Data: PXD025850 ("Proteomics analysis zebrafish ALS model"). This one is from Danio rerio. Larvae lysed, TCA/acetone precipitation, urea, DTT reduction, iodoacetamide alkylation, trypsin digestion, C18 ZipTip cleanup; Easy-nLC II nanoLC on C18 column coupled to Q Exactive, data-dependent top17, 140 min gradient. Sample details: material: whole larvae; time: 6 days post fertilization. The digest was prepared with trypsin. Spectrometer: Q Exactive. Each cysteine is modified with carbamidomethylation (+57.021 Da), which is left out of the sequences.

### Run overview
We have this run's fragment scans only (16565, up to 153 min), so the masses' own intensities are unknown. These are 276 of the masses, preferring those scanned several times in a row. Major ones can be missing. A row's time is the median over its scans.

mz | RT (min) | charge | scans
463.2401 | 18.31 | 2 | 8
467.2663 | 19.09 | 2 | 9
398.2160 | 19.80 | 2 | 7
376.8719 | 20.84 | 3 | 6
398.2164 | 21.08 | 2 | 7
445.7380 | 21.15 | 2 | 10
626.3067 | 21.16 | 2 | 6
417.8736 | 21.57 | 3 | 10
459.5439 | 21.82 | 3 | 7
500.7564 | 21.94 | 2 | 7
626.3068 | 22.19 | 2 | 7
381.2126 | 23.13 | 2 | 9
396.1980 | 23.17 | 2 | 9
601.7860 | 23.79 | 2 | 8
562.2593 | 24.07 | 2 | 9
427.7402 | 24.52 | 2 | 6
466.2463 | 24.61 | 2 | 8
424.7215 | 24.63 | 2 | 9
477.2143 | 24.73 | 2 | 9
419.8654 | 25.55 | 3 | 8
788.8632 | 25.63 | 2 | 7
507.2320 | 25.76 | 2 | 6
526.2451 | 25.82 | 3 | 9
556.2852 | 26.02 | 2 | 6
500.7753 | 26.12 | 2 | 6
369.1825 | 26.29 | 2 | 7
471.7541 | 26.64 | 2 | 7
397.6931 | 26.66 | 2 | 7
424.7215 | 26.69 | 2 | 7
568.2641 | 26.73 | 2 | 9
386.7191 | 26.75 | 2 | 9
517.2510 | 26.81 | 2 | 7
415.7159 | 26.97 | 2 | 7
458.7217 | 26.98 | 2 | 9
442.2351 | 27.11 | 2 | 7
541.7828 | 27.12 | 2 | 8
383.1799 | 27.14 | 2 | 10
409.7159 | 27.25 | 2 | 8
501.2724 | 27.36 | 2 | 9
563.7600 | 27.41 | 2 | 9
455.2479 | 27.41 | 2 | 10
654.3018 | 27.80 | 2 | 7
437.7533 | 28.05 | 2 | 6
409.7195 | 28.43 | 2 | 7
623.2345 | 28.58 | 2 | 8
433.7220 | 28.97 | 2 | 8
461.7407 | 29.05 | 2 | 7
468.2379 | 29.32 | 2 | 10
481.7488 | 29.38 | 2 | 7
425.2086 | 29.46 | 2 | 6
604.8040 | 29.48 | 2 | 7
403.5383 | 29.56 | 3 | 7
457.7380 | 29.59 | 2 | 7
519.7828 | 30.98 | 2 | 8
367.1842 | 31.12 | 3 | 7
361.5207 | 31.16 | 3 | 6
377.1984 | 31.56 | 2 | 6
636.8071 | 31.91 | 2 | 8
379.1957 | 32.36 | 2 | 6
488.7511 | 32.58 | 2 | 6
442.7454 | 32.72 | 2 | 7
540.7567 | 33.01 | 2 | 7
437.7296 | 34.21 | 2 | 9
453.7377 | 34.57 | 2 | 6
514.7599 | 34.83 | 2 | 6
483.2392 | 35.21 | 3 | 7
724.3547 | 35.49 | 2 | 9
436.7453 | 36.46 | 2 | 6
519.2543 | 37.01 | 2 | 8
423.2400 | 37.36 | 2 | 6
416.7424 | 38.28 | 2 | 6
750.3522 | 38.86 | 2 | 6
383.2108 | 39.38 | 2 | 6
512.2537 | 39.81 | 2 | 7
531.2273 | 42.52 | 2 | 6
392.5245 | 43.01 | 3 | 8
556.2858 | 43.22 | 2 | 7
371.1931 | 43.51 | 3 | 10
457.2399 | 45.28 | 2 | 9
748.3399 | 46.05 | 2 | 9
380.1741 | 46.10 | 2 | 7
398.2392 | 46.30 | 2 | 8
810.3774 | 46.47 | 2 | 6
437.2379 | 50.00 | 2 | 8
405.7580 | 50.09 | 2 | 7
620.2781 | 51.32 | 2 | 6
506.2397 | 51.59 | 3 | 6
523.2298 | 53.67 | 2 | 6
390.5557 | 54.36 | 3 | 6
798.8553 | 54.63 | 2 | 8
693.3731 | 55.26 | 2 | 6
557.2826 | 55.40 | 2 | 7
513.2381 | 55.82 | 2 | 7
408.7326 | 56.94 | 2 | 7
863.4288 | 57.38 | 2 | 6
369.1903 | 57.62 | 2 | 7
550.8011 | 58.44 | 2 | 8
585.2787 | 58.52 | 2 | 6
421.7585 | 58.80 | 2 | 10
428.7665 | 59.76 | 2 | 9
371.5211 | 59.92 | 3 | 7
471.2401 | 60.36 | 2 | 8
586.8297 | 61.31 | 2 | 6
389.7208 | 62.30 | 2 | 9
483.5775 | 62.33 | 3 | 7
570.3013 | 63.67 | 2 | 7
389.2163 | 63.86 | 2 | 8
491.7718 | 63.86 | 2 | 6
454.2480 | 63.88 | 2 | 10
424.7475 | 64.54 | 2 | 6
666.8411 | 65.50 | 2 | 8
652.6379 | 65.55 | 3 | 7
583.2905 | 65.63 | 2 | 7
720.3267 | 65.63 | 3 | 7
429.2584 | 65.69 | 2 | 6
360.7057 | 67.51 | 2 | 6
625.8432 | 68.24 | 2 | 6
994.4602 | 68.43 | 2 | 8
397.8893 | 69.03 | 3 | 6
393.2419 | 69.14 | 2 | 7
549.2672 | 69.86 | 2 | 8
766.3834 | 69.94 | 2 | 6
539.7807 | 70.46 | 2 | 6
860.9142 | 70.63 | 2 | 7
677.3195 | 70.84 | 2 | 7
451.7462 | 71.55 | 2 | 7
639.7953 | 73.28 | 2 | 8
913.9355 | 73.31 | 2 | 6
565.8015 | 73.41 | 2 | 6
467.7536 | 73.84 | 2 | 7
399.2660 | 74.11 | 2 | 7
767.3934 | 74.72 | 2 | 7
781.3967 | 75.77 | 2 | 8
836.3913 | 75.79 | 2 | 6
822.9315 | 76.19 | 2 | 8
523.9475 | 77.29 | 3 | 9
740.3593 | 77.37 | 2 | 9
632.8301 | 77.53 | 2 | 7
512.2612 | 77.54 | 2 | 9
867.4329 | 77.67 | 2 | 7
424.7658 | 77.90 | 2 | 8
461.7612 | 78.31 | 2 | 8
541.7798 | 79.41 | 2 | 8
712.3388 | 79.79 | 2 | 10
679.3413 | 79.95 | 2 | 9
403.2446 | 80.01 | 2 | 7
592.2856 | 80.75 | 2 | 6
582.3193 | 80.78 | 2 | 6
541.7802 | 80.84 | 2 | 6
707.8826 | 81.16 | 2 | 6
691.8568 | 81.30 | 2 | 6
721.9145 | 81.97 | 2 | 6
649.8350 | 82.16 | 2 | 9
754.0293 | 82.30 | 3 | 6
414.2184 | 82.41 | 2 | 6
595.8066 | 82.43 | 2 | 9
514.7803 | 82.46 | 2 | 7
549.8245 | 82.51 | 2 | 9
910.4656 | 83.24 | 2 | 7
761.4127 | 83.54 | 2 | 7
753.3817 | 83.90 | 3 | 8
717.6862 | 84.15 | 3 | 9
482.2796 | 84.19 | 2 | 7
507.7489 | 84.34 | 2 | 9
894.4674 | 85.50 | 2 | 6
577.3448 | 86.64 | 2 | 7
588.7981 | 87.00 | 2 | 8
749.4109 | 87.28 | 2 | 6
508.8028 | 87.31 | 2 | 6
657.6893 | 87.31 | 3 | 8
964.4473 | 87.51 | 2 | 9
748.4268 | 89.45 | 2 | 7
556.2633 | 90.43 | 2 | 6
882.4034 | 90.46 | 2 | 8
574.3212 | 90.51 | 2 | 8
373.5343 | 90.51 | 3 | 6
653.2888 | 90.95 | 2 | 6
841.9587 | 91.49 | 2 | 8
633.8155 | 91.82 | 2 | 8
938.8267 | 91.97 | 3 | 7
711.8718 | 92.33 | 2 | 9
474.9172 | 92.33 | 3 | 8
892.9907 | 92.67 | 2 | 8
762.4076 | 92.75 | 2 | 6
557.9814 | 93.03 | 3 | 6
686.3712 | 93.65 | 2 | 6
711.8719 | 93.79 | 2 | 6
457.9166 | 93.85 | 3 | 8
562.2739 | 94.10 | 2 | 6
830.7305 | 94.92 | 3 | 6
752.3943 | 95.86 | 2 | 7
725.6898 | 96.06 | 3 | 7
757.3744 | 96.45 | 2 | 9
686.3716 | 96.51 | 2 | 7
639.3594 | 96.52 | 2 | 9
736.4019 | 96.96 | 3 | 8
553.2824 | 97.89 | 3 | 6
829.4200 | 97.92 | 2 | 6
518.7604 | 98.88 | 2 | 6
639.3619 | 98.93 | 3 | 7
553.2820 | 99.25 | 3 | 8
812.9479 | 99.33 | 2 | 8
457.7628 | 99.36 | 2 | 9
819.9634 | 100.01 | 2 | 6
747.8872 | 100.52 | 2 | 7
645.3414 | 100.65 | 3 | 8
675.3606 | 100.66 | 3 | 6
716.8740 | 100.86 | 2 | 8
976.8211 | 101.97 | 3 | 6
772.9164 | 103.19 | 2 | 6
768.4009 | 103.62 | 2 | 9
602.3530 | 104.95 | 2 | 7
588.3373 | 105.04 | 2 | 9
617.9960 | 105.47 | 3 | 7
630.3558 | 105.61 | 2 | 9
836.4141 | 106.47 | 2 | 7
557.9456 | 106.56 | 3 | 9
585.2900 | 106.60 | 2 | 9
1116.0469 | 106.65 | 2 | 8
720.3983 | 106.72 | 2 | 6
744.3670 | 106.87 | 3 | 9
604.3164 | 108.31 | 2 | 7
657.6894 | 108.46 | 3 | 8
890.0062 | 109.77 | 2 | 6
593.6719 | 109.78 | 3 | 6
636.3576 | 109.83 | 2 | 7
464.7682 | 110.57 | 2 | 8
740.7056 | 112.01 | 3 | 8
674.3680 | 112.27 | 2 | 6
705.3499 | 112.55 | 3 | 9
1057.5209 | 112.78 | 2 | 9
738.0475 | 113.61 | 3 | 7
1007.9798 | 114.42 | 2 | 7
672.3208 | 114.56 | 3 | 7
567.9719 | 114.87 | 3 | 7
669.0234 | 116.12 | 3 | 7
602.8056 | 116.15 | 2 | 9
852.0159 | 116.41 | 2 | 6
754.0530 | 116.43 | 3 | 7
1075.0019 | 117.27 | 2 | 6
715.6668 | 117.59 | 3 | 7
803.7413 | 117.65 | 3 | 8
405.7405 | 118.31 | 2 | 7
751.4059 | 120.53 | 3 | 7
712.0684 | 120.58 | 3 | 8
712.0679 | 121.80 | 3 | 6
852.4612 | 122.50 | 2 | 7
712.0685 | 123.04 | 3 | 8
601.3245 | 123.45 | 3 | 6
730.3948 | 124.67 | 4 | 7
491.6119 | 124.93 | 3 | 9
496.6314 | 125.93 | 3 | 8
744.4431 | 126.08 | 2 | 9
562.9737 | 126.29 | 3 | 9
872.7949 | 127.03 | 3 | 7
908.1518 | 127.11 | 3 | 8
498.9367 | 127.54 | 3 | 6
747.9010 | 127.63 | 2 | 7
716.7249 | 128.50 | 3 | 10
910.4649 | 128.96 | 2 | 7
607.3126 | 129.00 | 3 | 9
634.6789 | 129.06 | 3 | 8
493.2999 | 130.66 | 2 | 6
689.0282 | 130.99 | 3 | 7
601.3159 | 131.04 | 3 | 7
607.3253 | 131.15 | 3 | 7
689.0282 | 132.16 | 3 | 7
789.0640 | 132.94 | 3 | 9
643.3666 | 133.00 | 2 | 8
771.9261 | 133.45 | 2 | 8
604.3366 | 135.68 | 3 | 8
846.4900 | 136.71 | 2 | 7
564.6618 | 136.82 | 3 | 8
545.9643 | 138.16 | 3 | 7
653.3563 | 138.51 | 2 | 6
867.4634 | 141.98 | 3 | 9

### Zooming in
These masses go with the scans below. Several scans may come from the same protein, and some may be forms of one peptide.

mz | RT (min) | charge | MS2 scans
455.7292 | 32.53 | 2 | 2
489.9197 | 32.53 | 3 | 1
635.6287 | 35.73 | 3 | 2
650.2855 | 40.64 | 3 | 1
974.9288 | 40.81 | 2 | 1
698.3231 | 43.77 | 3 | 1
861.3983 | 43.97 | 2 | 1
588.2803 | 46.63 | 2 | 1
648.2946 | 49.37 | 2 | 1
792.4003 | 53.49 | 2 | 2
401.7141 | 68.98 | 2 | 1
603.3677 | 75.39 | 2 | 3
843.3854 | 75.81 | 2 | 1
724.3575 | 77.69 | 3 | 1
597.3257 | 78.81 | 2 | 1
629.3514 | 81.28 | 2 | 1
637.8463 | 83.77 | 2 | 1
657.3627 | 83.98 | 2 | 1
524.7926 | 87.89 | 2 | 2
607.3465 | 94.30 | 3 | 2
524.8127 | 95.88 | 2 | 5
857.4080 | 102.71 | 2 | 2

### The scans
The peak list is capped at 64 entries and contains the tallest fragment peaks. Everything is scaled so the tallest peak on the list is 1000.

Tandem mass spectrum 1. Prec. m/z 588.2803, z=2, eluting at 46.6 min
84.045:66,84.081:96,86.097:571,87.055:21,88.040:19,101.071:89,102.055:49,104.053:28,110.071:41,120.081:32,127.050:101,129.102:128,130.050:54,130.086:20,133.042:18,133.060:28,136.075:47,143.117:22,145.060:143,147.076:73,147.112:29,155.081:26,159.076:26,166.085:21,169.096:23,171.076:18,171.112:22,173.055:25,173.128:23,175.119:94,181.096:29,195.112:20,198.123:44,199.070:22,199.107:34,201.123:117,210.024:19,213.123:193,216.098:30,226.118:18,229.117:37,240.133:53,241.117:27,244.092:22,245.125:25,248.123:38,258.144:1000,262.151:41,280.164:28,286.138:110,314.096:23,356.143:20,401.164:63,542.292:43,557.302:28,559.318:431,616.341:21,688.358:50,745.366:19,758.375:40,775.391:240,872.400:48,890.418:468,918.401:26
Labelled peaks:
- y1, 175.119
- y5, 557.302
- y7, 758.375
- y8, 918.401
- b2, 159.076
- b3, 258.144
- b3-18, 240.133
- internal IGD, 286.138
- imm(L/I), 86.097
- imm(N), 87.055
- imm(D), 88.040
- imm(C(cam)), 133.042
Proposed sequence: GTVCSNPIGDR, high
Source protein: Complement component C9 (c9, B8A565)

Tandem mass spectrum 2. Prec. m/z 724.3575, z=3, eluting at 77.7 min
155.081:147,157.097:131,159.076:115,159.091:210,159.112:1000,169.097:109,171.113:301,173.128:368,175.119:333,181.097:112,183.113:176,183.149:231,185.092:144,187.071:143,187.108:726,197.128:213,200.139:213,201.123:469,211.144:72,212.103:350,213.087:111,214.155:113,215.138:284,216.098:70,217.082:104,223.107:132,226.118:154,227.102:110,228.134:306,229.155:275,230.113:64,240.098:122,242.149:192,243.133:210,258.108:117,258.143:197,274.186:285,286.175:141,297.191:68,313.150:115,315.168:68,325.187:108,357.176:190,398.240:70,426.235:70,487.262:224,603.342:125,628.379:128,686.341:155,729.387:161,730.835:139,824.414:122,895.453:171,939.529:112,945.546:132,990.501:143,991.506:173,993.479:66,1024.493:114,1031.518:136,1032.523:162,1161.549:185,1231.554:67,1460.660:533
Labelled peaks:
- y1, 175.119
- y2, 274.186
- y5, 603.342
- y7, 895.453
- y8, 1024.493
- y9, 1161.549
- y12, 1460.660
- y12(2+), 730.835
- b2, 187.108
- b3, 286.175
- b2-18, 169.097
- b5-18, 426.235
- a2, 159.112
- internal GGP, 212.103
- internal TGG, 216.098
- internal VTG, 258.143
- internal TGGP, 313.150
- internal VTGG, 315.168
- internal GGPL, 325.187
Proposed sequence: SVVTGGPLPSDHEYELSEVR, high
Source protein: Carbonic anhydrase-related protein (ca8, A0A8M1N588)

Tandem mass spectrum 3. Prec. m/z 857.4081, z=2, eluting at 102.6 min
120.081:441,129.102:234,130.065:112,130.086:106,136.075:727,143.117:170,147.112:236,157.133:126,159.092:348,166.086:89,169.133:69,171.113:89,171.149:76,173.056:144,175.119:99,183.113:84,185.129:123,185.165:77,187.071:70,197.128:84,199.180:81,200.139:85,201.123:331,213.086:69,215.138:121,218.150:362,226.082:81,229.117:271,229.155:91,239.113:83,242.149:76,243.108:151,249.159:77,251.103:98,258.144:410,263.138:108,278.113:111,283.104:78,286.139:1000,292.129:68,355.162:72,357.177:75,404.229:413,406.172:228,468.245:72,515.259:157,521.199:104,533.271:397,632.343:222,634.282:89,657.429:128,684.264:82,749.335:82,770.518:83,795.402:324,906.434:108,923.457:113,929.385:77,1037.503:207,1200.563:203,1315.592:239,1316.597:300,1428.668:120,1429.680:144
Labelled peaks:
- y1, 147.112
- y2, 218.150
- y3, 404.229
- y4, 533.271
- y5, 632.343
- y6, 795.402
- y7, 923.457
- y8, 1037.503
- y9, 1200.563
- y10, 1315.592
- y11, 1428.668
- b2, 173.056
- b3, 286.139
- y1-18, 129.102
- y1-17, 130.086
- y2-18, 200.139
- y2-17, 201.123
- y4-18, 515.259
- y7-17, 906.434
- a3, 258.144
- internal GI-28, 143.117
- internal GI, 171.113
- internal LD, 229.117
- internal NQ, 243.108
- internal YV, 263.138
- internal YN, 278.113
- internal QY, 292.129
- internal YNQ, 406.172
- internal DYNQ, 521.199
- imm(Y), 136.075
- imm(W), 159.092
- y10+i, 1316.597
- y11+i, 1429.680
Proposed sequence: DGILDYNQYVEWAK, very high
Source protein: Complement component C9 (c9, B8A565)

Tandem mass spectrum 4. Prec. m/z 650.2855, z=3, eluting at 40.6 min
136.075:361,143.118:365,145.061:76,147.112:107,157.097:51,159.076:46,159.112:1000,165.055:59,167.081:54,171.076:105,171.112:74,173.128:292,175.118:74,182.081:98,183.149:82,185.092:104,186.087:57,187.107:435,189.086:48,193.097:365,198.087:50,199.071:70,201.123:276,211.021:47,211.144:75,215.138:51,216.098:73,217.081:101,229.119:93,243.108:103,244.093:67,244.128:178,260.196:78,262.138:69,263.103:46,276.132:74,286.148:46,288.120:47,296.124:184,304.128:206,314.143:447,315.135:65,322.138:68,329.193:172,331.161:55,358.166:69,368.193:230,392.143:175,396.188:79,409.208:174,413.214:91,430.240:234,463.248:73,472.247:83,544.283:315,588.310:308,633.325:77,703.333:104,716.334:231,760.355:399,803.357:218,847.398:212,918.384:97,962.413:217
Labelled peaks:
- y1, 175.118
- y3, 329.193
- y4, 430.240
- y6, 588.310
- y7, 703.333
- y8, 760.355
- y9, 847.398
- y10, 962.413
- b2, 187.107
- b3, 244.128
- b4, 331.161
- y4-17, 413.214
- y6-17(2+), 286.148
- a2, 159.112
- internal AGS-18, 198.087
- internal AGS, 216.098
- internal SEA, 288.120
Proposed sequence: SVGSPSEAGSQDSGDGTTGPR, very high
Source protein: Dynein, cytoplasmic 1, intermediate chain 2a (dync1i2a, E7F6H7)

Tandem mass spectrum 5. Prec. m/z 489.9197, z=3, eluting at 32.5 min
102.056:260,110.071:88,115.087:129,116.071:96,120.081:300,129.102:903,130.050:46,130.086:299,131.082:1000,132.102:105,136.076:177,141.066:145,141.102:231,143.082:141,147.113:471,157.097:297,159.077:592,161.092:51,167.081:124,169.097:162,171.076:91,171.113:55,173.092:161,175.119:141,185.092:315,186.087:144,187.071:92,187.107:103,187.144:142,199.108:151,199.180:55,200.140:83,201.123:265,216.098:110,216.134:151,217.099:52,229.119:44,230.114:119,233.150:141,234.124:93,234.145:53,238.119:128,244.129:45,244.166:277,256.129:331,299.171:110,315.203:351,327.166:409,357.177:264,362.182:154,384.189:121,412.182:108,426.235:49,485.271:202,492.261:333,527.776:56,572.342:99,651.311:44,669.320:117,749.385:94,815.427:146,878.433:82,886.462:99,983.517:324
Labelled peaks:
- y1, 147.113
- y3, 315.203
- y5, 572.342
- y7, 815.427
- y8, 886.462
- y9, 983.517
- y9(2+), 492.261
- y10(2+), 527.776
- b2, 159.077
- b3, 256.129
- y1-18, 129.102
- y1-17, 130.086
- y2-18, 200.140
- y2-17, 201.123
- y4-18, 426.235
- b2-18, 141.066
- b3-18, 238.119
- a2, 131.082
- internal SAA, 230.114
- internal APSA, 327.166
- internal PANE, 412.182
- internal PANEKE, 669.320
- imm(E), 102.056
Proposed sequence: SAPSAAPANEKEPAK, very high
Source protein: Brain acid soluble protein 1 homolog (basp1, Q1RM09)

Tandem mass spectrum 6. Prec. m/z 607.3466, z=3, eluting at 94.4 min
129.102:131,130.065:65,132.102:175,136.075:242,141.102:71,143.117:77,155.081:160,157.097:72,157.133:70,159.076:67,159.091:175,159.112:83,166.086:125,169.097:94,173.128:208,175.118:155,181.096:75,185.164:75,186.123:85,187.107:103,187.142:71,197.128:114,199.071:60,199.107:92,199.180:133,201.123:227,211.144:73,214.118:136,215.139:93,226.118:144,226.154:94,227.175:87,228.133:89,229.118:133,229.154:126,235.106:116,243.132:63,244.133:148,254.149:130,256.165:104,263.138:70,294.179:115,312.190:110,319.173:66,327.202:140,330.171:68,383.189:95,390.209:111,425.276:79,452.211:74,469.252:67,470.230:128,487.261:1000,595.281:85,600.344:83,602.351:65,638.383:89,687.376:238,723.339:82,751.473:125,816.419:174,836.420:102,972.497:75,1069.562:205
Labelled peaks:
- y1, 175.118
- y3, 319.173
- y4, 390.209
- y5, 487.261
- y5(2+), 244.133
- y6, 600.344
- y7, 687.376
- y8, 816.419
- y11, 1069.562
- b2, 157.097
- b3, 256.165
- b4, 327.202
- b7, 638.383
- b8, 751.473
- y5-18, 469.252
- y5-17, 470.230
- a2, 129.102
- internal PAG, 226.118
- internal GVA, 228.133
- internal PGV, 254.149
- internal PTL-18, 294.179
- internal PTL, 312.190
- internal PGVE, 383.189
- internal PTLL, 425.276
Proposed sequence: VGVAPTLLPGVESLPAGSR, very high
Source protein: 2',3'-cyclic-nucleotide 3'-phosphodiesterase (cnp, A0AC58J1L0)

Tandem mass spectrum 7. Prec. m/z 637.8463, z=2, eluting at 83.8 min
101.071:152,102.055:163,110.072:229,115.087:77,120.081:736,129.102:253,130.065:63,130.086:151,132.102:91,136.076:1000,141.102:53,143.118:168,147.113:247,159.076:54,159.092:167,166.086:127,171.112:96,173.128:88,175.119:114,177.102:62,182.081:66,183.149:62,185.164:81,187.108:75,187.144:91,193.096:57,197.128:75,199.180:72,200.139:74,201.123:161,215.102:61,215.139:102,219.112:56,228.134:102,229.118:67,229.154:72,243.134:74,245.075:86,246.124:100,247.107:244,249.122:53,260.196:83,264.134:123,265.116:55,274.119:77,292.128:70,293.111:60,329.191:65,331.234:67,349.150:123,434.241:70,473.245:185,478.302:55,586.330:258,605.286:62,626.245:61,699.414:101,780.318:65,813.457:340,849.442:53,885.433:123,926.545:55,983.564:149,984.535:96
Labelled peaks:
- y1, 175.119
- y3, 329.191
- y5, 473.245
- y6, 586.330
- y7, 699.414
- y8, 813.457
- y9, 926.545
- y10, 983.564
- b3, 292.128
- b4, 349.150
- b3-18, 274.119
- a2, 101.071
- a3, 264.134
- imm(Y), 136.076
Proposed sequence: AGYGINILGSGPR, very high
Source protein: Complement component C9 (c9, B8A565)

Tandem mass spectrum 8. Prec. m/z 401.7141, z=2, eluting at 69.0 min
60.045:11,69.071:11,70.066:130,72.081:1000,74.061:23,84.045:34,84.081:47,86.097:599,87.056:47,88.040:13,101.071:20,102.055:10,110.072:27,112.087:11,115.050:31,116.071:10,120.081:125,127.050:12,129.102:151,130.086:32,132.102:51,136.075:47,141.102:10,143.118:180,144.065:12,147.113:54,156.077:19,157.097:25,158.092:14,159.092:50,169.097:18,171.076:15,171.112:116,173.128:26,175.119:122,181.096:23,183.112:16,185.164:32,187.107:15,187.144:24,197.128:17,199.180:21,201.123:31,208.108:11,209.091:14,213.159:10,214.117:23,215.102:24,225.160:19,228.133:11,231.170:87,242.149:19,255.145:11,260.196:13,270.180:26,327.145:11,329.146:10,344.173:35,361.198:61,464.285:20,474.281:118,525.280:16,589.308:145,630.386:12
Labelled peaks:
- y1, 175.119
- y2, 361.198
- y3, 474.281
- y4, 589.308
- b2, 115.050
- b3, 214.117
- b4, 329.146
- y1-17, 158.092
- y2-17, 344.173
- a2, 87.056
- internal GV-28, 129.102
- internal GV, 157.097
- internal VD-28, 187.107
- internal VD, 215.102
- imm(V), 72.081
- imm(L/I), 86.097
- imm(D), 88.040
- imm(R-17), 112.087
- imm(W), 159.092
Proposed sequence: GGVDLWR, high
Source protein: lysozyme (wu:fj19g03, A0A8M9QGP2)

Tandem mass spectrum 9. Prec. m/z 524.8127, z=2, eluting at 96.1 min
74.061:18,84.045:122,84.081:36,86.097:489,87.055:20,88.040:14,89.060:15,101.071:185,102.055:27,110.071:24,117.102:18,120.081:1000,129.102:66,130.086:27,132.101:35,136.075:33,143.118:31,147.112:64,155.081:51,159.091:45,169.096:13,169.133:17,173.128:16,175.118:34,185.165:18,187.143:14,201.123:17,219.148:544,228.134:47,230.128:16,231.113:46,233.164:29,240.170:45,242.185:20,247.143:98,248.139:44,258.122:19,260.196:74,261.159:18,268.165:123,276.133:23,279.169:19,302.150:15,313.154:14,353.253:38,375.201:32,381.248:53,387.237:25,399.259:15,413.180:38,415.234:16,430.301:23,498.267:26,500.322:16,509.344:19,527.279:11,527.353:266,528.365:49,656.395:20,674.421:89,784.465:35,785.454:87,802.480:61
Labelled peaks:
- y1, 147.112
- y2, 260.196
- y4, 430.301
- y5, 527.353
- y6, 674.421
- y7, 802.480
- b2, 247.143
- b3, 375.201
- y1-18, 129.102
- y1-17, 130.086
- y2-18, 242.185
- y7-17, 785.454
- a2, 219.148
- internal PG, 155.081
- internal VQ, 228.134
- internal QF-28, 248.139
- internal PGL, 268.165
- internal QF, 276.133
- internal FPG, 302.150
- internal PGLL, 381.248
- internal FPGL, 415.234
- imm(Q-17), 84.045
- imm(K-17), 84.081
- imm(L/I), 86.097
- imm(Q), 101.071
- imm(F), 120.081
Proposed sequence: FVQFPGLLK, very high
Source protein: Fish-egg lectin-like isoform X1 (si:ch211-251f6.7, A0AC58GIX1)

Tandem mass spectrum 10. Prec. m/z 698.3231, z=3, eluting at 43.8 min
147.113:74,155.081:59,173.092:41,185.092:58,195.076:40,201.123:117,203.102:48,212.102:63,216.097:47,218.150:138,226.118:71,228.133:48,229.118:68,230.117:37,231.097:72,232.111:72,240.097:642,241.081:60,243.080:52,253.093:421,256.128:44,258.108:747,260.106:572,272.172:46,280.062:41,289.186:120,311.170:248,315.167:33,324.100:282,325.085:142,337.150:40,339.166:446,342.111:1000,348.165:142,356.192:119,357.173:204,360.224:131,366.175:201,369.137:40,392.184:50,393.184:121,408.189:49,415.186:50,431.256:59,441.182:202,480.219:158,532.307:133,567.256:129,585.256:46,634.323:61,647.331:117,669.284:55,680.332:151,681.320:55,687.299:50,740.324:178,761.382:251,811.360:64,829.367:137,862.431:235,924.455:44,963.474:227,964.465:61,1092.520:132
Labelled peaks:
- y1, 147.113
- y2, 218.150
- y3, 289.186
- y4, 360.224
- y5, 431.256
- y6, 532.307
- y7, 647.331
- y8, 761.382
- y9, 862.431
- y10, 963.474
- y11, 1092.520
- b6, 687.299
- b8, 829.367
- b8(2+), 415.186
- y2-17, 201.123
- y7-18(2+), 315.167
- b6-18, 669.284
- b7-18, 740.324
- b8-18, 811.360
- a2, 216.097
- internal DAA, 258.108
Proposed sequence: ENKEDAAAATETTNDTAAAAK, very high
Source protein: Brain acid soluble protein 1 homolog (basp1, Q1RM09)

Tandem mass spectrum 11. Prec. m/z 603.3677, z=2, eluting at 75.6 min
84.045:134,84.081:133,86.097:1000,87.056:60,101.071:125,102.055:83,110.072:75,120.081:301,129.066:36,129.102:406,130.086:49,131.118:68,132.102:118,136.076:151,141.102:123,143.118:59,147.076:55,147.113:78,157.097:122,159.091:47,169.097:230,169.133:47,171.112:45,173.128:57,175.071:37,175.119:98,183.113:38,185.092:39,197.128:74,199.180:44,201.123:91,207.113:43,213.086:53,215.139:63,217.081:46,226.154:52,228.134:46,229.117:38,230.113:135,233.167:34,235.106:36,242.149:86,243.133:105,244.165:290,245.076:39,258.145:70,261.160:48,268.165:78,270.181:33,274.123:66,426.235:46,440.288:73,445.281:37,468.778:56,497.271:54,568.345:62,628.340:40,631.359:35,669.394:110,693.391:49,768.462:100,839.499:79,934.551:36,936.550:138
Labelled peaks:
- y1, 147.113
- y2, 244.165
- y4, 440.288
- y6, 568.345
- y7, 669.394
- y8, 768.462
- y9, 839.499
- y10, 936.550
- y10(2+), 468.778
- b2, 157.097
- b3, 270.181
- y1-17, 130.086
- y2-18, 226.154
- a2, 129.102
- internal GA-28, 101.071
- internal GA, 129.066
- internal PA-28, 141.102
- internal AV-28, 143.118
- internal PA, 169.097
- internal PV-28, 169.133
- internal AV, 171.112
- internal VT-28, 173.128
- internal VT-18, 183.113
- internal PV, 197.128
- internal VT, 201.123
- internal TGA, 230.113
- internal VTG, 258.145
- internal PAV, 268.165
- internal PAVTG, 426.235
- internal PAVTGA, 497.271
- imm(K-17), 84.081
- imm(L/I), 86.097
Proposed sequence: GVLPAVTGAPVPK, very high
Source protein: glutathione transferase (gstt1a, E7EZ94)

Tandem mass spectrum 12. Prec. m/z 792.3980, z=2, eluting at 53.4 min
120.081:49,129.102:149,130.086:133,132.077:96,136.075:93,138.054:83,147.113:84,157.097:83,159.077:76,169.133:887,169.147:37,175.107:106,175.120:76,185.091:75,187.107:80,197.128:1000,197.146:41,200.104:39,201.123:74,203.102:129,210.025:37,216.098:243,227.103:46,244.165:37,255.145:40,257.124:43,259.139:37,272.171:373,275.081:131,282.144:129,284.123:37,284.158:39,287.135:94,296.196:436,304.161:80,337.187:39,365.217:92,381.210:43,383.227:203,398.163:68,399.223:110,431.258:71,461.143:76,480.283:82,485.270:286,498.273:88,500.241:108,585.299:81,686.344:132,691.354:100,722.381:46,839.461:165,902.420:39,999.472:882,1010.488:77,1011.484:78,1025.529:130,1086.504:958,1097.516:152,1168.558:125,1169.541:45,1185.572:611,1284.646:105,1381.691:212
Labelled peaks:
- y1, 175.120
- y2, 272.171
- y4, 498.273
- y5, 585.299
- y6, 686.344
- y8, 902.420
- y9, 999.472
- y9(2+), 500.241
- y10, 1086.504
- y11, 1185.572
- y12, 1284.646
- y13, 1381.691
- y13(2+), 691.354
- b2, 203.102
- b4, 399.223
- y2-17, 255.145
- y11-17, 1168.558
- b2-18, 185.091
- b3-18, 282.144
- b4-18, 381.210
- b5-18, 480.283
- a2, 175.107
- internal PV-28, 169.133
- internal VS, 187.107
- internal PV, 197.128
- internal PE, 227.103
- internal VSP, 284.158
- internal PVV, 296.196
- internal PVVS, 383.227
Proposed sequence: TTPVVSPSETSPEPR, very high
Source protein: Transcription elongation factor (tcea1, Q7T3C1)

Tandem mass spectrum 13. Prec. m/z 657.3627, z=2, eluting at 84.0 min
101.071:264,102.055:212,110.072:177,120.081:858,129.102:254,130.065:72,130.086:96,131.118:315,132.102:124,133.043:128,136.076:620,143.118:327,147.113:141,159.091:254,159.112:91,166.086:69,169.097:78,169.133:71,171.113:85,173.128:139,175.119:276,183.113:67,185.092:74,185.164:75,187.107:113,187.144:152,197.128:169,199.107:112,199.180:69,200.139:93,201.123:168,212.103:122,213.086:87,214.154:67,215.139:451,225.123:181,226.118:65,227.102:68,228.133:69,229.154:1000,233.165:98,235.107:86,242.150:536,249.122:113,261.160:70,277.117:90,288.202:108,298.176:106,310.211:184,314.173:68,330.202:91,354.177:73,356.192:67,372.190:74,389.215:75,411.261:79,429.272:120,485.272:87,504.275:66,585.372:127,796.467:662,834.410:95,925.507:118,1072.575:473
Labelled peaks:
- y1, 175.119
- y2, 288.202
- y5, 585.372
- y7, 796.467
- y8, 925.507
- y9, 1072.575
- b2, 242.150
- b3, 389.215
- b2-17, 225.123
- b3-17, 372.190
- a2, 214.154
- internal PSL, 298.176
- internal PSLI, 411.261
- imm(Q), 101.071
- imm(E), 102.055
- imm(F), 120.081
Proposed sequence: IQFEPNPSLIR, very high
Source protein: Integrin alpha-1 isoform X1 (itga1, A0A8M9QKV2)

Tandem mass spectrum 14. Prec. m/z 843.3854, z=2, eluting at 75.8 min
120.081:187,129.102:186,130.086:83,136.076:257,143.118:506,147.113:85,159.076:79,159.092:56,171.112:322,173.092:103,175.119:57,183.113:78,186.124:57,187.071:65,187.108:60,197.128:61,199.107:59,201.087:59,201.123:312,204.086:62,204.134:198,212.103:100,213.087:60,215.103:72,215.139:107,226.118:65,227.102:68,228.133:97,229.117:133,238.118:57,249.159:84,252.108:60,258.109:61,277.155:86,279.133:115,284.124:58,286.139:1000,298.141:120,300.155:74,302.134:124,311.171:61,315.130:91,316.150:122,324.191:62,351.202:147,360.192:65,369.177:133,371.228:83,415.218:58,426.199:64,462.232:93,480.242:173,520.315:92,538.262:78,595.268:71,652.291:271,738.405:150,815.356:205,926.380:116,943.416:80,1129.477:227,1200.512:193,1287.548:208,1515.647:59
Labelled peaks:
- y1, 147.113
- y2, 204.134
- y3, 351.202
- y4, 480.242
- y5, 595.268
- y6, 652.291
- y7, 815.356
- y8, 943.416
- y10, 1129.477
- y11, 1200.512
- y12, 1287.548
- y14, 1515.647
- b2, 171.112
- b3, 286.139
- y1-18, 129.102
- y1-17, 130.086
- y2-18, 186.124
- y2-17, 187.108
- y4-18, 462.232
- y8-17, 926.380
- a2, 143.118
- internal SA, 159.076
- internal LS-18, 183.113
- internal GE, 187.071
- internal LS, 201.123
- internal VD, 215.103
- internal DL, 229.117
- internal EQ, 258.109
- internal DLS-18, 298.141
- internal GEQ, 315.130
- internal DLS, 316.150
- internal VDLS, 415.218
- imm(F), 120.081
- imm(Y), 136.076
Proposed sequence: AVDLSAGEQYGDEFGK, very high
Source protein: glutathione transferase (gstt1a, E7EZ94)

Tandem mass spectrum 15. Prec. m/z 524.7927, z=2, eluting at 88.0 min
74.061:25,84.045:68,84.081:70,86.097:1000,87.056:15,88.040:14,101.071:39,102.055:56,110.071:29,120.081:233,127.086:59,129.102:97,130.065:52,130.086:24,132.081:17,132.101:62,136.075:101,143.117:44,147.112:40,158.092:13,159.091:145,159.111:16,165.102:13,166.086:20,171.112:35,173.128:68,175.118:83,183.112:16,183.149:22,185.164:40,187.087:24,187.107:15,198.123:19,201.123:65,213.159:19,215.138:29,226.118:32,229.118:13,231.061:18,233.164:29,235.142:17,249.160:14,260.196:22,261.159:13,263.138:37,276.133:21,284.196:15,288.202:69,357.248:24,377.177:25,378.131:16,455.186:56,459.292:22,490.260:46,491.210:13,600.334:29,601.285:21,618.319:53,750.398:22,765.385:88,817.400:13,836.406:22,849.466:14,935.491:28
Labelled peaks:
- y1, 175.118
- y3, 377.177
- y4, 490.260
- y5, 618.319
- y6, 765.385
- y8, 935.491
- b2, 171.112
- b3, 284.196
- y1-17, 158.092
- a2, 143.117
- internal LS-28, 173.128
- internal LS-18, 183.112
- internal LS, 201.123
- internal IF-28, 233.164
- internal IF, 261.159
- internal FQ, 276.133
- imm(Q-17), 84.045
- imm(L/I), 86.097
- imm(D), 88.040
- imm(Q), 101.071
- imm(F), 120.081
Proposed sequence: LGIFQLSDR, very high
Source protein: lysozyme (wu:fj19g03, A0A8M9QGP2)

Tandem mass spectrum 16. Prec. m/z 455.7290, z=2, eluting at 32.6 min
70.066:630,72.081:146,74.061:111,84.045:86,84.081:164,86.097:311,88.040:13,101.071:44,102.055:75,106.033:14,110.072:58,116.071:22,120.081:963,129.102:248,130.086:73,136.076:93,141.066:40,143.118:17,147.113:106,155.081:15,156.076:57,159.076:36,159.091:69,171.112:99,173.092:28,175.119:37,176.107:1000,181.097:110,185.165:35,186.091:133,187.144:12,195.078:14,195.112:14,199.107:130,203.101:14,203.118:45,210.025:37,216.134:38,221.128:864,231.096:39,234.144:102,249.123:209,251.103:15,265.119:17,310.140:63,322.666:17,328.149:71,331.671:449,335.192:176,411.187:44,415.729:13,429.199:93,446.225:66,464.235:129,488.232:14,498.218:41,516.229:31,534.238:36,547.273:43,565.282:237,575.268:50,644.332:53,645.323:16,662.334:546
Labelled peaks:
- y1, 147.113
- y2, 234.144
- y3, 335.192
- y4, 464.235
- y5, 565.282
- y6, 662.334
- y6(2+), 331.671
- b2, 249.123
- y1-18, 129.102
- y1-17, 130.086
- y2-18, 216.134
- y4-18, 446.225
- y5-18, 547.273
- y6-18(2+), 322.666
- a2, 221.128
- internal TP-28, 171.112
- internal TP-18, 181.097
- internal TP, 199.107
- internal TE-28, 203.101
- internal TE, 231.096
- internal PTE-18, 310.140
- internal PTE, 328.149
- internal TPTE, 429.199
- internal PTETS, 516.229
- imm(P), 70.066
- imm(T), 74.061
- imm(E-18), 84.045
- imm(K-17), 84.081
- imm(E), 102.055
- imm(F), 120.081
Proposed sequence: FTPTETSK, very high
Source protein: Complement component C9 (c9, B8A565)

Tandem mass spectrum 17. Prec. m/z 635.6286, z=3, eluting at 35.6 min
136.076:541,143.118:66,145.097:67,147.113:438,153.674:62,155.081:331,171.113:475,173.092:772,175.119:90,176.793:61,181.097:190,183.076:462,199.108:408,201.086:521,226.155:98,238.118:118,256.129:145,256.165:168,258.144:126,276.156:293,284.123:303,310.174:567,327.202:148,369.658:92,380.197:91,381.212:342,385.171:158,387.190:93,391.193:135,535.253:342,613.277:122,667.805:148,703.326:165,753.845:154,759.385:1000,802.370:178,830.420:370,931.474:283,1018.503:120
Labelled peaks:
- y1, 147.113
- y2, 276.156
- y6, 759.385
- y6(2+), 380.197
- y7, 830.420
- y8, 931.474
- y9, 1018.503
- y12(2+), 667.805
- y13(2+), 703.326
- y14(2+), 753.845
- y15(2+), 802.370
- y15(3+), 535.253
- b2, 201.086
- y2-18, 258.144
- y3-18, 387.190
- b2-18, 183.076
- b3-18, 284.123
- a2, 173.092
- internal TP-28, 171.113
- internal TP-18, 181.097
- internal TP, 199.108
- internal PK, 226.155
- internal PTAD, 385.171
- internal PKEEE, 613.277
Proposed sequence: EATPTADSNSTAPKEEEK, very high
Source protein: Brain acid soluble protein 1 homolog (basp1, Q1RM09)

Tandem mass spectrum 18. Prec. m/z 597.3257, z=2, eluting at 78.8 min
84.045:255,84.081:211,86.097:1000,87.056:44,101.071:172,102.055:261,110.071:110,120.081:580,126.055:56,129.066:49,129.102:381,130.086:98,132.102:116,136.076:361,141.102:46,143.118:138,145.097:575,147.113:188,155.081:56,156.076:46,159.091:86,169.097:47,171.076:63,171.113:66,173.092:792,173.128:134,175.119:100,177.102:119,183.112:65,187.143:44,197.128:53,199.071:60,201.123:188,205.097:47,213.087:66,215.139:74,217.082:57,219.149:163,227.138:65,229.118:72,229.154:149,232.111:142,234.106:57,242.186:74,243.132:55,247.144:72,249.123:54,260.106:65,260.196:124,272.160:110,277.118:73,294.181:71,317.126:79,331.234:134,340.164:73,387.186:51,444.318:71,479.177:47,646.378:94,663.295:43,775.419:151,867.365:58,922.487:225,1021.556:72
Labelled peaks:
- y1, 147.113
- y2, 260.196
- y3, 331.234
- y4, 444.318
- y6, 646.378
- y7, 775.419
- y8, 922.487
- y9, 1021.556
- b2, 173.092
- b3, 272.160
- y1-18, 129.102
- y1-17, 130.086
- y2-18, 242.186
- b2-18, 155.081
- a2, 145.097
- internal AV-28, 143.118
- internal AV, 171.113
- internal ES-18, 199.071
- internal DI-28, 201.123
- internal ES, 217.082
- internal VF-28, 219.149
- internal DI, 229.118
- internal VF, 247.144
- internal FE-28, 249.123
- internal FE, 277.118
- internal SDIA, 387.186
- internal FESD, 479.177
- imm(E-18), 84.045
- imm(K-17), 84.081
- imm(L/I), 86.097
- imm(E), 102.055
- imm(F), 120.081
Proposed sequence: TAVFESDIALK, very high
Source protein: Complement component C9 (c9, B8A565)

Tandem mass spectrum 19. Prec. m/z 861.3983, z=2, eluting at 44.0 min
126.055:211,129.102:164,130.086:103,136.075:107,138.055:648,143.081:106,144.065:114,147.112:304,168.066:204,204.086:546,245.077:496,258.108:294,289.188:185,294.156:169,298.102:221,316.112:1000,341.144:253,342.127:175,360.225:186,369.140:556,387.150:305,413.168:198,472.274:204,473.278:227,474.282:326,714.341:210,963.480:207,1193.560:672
Compared with scan 10, this peptide measures about 371.17 Da lighter. Shared peaks include scan 10's y1, y3, y4 and y10.
Labelled peaks:
- y1, 147.112
- y3, 289.188
- y4, 360.225
- y10, 963.480
- y12, 1193.560
- b2, 245.077
- b3, 316.112
- b4, 387.150
- y1-18, 129.102
- y1-17, 130.086
- b3-18, 298.102
- b4-18, 369.140
- internal AA, 143.081
- internal DAA, 258.108
Proposed sequence: EDAAAATETTNDTAAAAK, high
Source protein: Brain acid soluble protein 1 homolog (basp1, Q1RM09)

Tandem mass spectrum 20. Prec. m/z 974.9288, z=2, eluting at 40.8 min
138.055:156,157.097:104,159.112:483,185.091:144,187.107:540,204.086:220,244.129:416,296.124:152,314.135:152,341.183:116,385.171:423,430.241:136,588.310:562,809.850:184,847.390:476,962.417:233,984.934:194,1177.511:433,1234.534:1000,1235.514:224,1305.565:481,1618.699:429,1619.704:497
The same neutral mass as scan 4, at another charge and at about the same time. The peaks in common include that scan's b2, b3, y4, y6, y9 and y10.
Labelled peaks:
- y4, 430.241
- y6, 588.310
- y9, 847.390
- y10, 962.417
- y12, 1177.511
- y13, 1234.534
- y14, 1305.565
- y17, 1618.699
- y17(2+), 809.850
- b2, 187.107
- b3, 244.129
- a2, 159.112
- internal VG, 157.097
- internal SP, 185.091
- internal PSE-18, 296.124
- internal PSE, 314.135
- internal VGSP, 341.183
- internal PSEA, 385.171
- y17+i, 1619.704
Proposed sequence: SVGSPSEAGSQDSGDGTTGPR, very high
Source protein: Dynein, cytoplasmic 1, intermediate chain 2a (dync1i2a, E7F6H7)

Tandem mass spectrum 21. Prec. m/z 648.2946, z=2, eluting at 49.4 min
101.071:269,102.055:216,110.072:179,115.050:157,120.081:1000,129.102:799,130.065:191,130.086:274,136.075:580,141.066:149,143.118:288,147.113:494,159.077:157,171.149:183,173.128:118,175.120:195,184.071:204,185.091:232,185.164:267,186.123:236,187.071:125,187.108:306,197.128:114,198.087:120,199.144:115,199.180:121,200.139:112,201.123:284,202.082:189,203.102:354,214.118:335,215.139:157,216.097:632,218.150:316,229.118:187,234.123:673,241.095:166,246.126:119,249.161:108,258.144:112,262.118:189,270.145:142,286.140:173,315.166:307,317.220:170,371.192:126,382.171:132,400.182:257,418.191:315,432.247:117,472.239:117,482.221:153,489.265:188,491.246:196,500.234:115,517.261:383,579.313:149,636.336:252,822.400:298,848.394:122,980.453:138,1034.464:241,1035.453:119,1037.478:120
Labelled peaks:
- y1, 147.113
- y2, 218.150
- y3, 317.220
- y4, 432.247
- y5, 579.313
- y6, 636.336
- y8, 822.400
- y11, 1037.478
- b2, 115.050
- b3, 202.082
- y1-18, 129.102
- y1-17, 130.086
- y2-18, 200.139
- y2-17, 201.123
- y10-17(2+), 482.221
- b3-18, 184.071
- b4-18, 241.095
- internal GGT-18, 198.087
- internal GGT, 216.097
- internal DVA, 286.140
- imm(E), 102.055
- imm(F), 120.081
Proposed sequence: GGSGGGTGEGFDVAK, very high
Source protein: Developmentally-regulated GTP-binding protein 1 (drg1, Q7T340)

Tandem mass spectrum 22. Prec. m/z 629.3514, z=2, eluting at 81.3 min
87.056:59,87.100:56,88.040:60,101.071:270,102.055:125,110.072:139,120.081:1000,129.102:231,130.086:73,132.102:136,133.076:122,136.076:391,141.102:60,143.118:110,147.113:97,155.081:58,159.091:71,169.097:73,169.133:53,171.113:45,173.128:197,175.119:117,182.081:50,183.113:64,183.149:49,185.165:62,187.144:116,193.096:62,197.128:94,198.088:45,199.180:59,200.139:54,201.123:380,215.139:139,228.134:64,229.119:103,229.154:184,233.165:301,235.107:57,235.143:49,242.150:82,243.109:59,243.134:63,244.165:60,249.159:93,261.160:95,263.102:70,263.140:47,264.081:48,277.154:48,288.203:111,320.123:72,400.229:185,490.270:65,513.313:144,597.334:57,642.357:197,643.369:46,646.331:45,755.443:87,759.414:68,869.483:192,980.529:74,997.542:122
Labelled peaks:
- y1, 175.119
- y4, 400.229
- y5, 513.313
- y6, 642.357
- y7, 755.443
- y8, 869.483
- y9, 997.542
- b2, 261.160
- y9-18(2+), 490.270
- a2, 233.165
- imm(N), 87.056
- imm(Q), 101.071
- imm(E), 102.055
- imm(F), 120.081
Proposed sequence: FLQNIEIGPAR, very high
Source protein: Integrin alpha-1 isoform X1 (itga1, A0A8M9QKV2)

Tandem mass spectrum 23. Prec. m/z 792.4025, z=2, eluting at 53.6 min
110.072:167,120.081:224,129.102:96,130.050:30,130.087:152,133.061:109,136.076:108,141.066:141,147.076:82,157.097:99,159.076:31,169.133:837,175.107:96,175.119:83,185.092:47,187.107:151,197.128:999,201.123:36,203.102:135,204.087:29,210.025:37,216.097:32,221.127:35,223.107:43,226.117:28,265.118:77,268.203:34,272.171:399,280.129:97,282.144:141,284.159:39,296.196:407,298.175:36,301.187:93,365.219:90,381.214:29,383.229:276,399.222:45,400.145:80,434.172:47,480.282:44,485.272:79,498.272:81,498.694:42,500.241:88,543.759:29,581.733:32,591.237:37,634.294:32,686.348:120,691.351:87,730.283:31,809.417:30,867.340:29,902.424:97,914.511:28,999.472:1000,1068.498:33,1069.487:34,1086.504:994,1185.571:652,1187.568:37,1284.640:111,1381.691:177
The same precursor as scan 12 and at about the same time. The peaks in common include that scan's y8, y9, y9(2+), y10, y11, y12, y13 and y13(2+).
Labelled peaks:
- y1, 175.119
- y2, 272.171
- y4, 498.272
- y6, 686.348
- y8, 902.424
- y9, 999.472
- y9(2+), 500.241
- y10, 1086.504
- y10(2+), 543.759
- y11, 1185.571
- y12, 1284.640
- y13, 1381.691
- y13(2+), 691.351
- b2, 203.102
- b4, 399.222
- y10-18, 1068.498
- y10-17, 1069.487
- b2-18, 185.092
- b3-18, 282.144
- b4-18, 381.214
- b5-18, 480.282
- a2, 175.107
- internal PV-28, 169.133
- internal VS, 187.107
- internal PV, 197.128
- internal VSP, 284.159
- internal PVV, 296.196
- internal TPV, 298.175
- internal PVVS, 383.229
Proposed sequence: TTPVVSPSETSPEPR, very high
Source protein: Transcription elongation factor (tcea1, Q7T3C1)

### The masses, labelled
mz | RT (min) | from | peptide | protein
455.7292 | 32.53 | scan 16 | FTPTETSK | Complement component C9 (B8A565)
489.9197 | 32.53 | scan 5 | SAPSAAPANEKEPAK | basp1
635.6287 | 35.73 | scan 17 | EATPTADSNSTAPKEEEK | basp1
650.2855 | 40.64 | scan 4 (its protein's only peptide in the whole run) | SVGSPSEAGSQDSGDGTTGPR | dync1i2a (rests on one peptide)
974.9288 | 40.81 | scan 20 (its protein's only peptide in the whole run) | SVGSPSEAGSQDSGDGTTGPR | dync1i2a (rests on one peptide)
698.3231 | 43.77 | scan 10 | ENKEDAAAATETTNDTAAAAK | basp1
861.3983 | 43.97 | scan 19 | EDAAAATETTNDTAAAAK | basp1
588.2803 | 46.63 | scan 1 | GTVCSNPIGDR | Complement component C9 (B8A565)
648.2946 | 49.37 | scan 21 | GGSGGGTGEGFDVAK | drg1
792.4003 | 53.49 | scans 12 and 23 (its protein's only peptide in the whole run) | TTPVVSPSETSPEPR | tcea1 (rests on one peptide)
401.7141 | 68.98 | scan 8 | GGVDLWR | wu:fj19g03
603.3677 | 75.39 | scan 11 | GVLPAVTGAPVPK | gstt1a
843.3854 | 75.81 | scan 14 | AVDLSAGEQYGDEFGK | gstt1a
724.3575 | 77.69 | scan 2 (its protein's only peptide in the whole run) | SVVTGGPLPSDHEYELSEVR | ca8 (rests on one peptide)
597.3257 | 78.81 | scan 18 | TAVFESDIALK | Complement component C9 (B8A565)
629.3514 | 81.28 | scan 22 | FLQNIEIGPAR | itga1
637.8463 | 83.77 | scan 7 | AGYGINILGSGPR | Complement component C9 (B8A565)
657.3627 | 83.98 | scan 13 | IQFEPNPSLIR | itga1
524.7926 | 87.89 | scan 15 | LGIFQLSDR | wu:fj19g03
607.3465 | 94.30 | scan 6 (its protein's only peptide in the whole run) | VGVAPTLLPGVESLPAGSR | cnp (rests on one peptide)
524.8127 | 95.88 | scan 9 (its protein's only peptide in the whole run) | FVQFPGLLK | si:ch211-251f6.7 (rests on one peptide)
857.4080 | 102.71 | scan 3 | DGILDYNQYVEWAK | Complement component C9 (B8A565)

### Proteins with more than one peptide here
- Scans 1, 3, 7, 16 and 18: 5 peptides of Complement component C9 (c9, B8A565). These scans cover residues 76-86, 150-173, 248-255 and 522-535 of its 673 residues.
- Scans 5, 10, 17 and 19: 4 peptides of Brain acid soluble protein 1 homolog (basp1, Q1RM09). These scans cover residues 39-77 and 126-140 of its 197 residues.
- Scans 8 and 15: 2 peptides of lysozyme (wu:fj19g03, A0A8M9QGP2). These scans cover residues 222-228 and 230-238 of its 316 residues.
- Scans 11 and 14: 2 peptides of glutathione transferase (gstt1a, E7EZ94). These scans cover residues 32-47 and 118-130 of its 242 residues.
- Scans 13 and 22: 2 peptides of Integrin alpha-1 isoform X1 (itga1, A0A8M9QKV2). These scans cover residues 192-202 and 897-907 of its 1183 residues.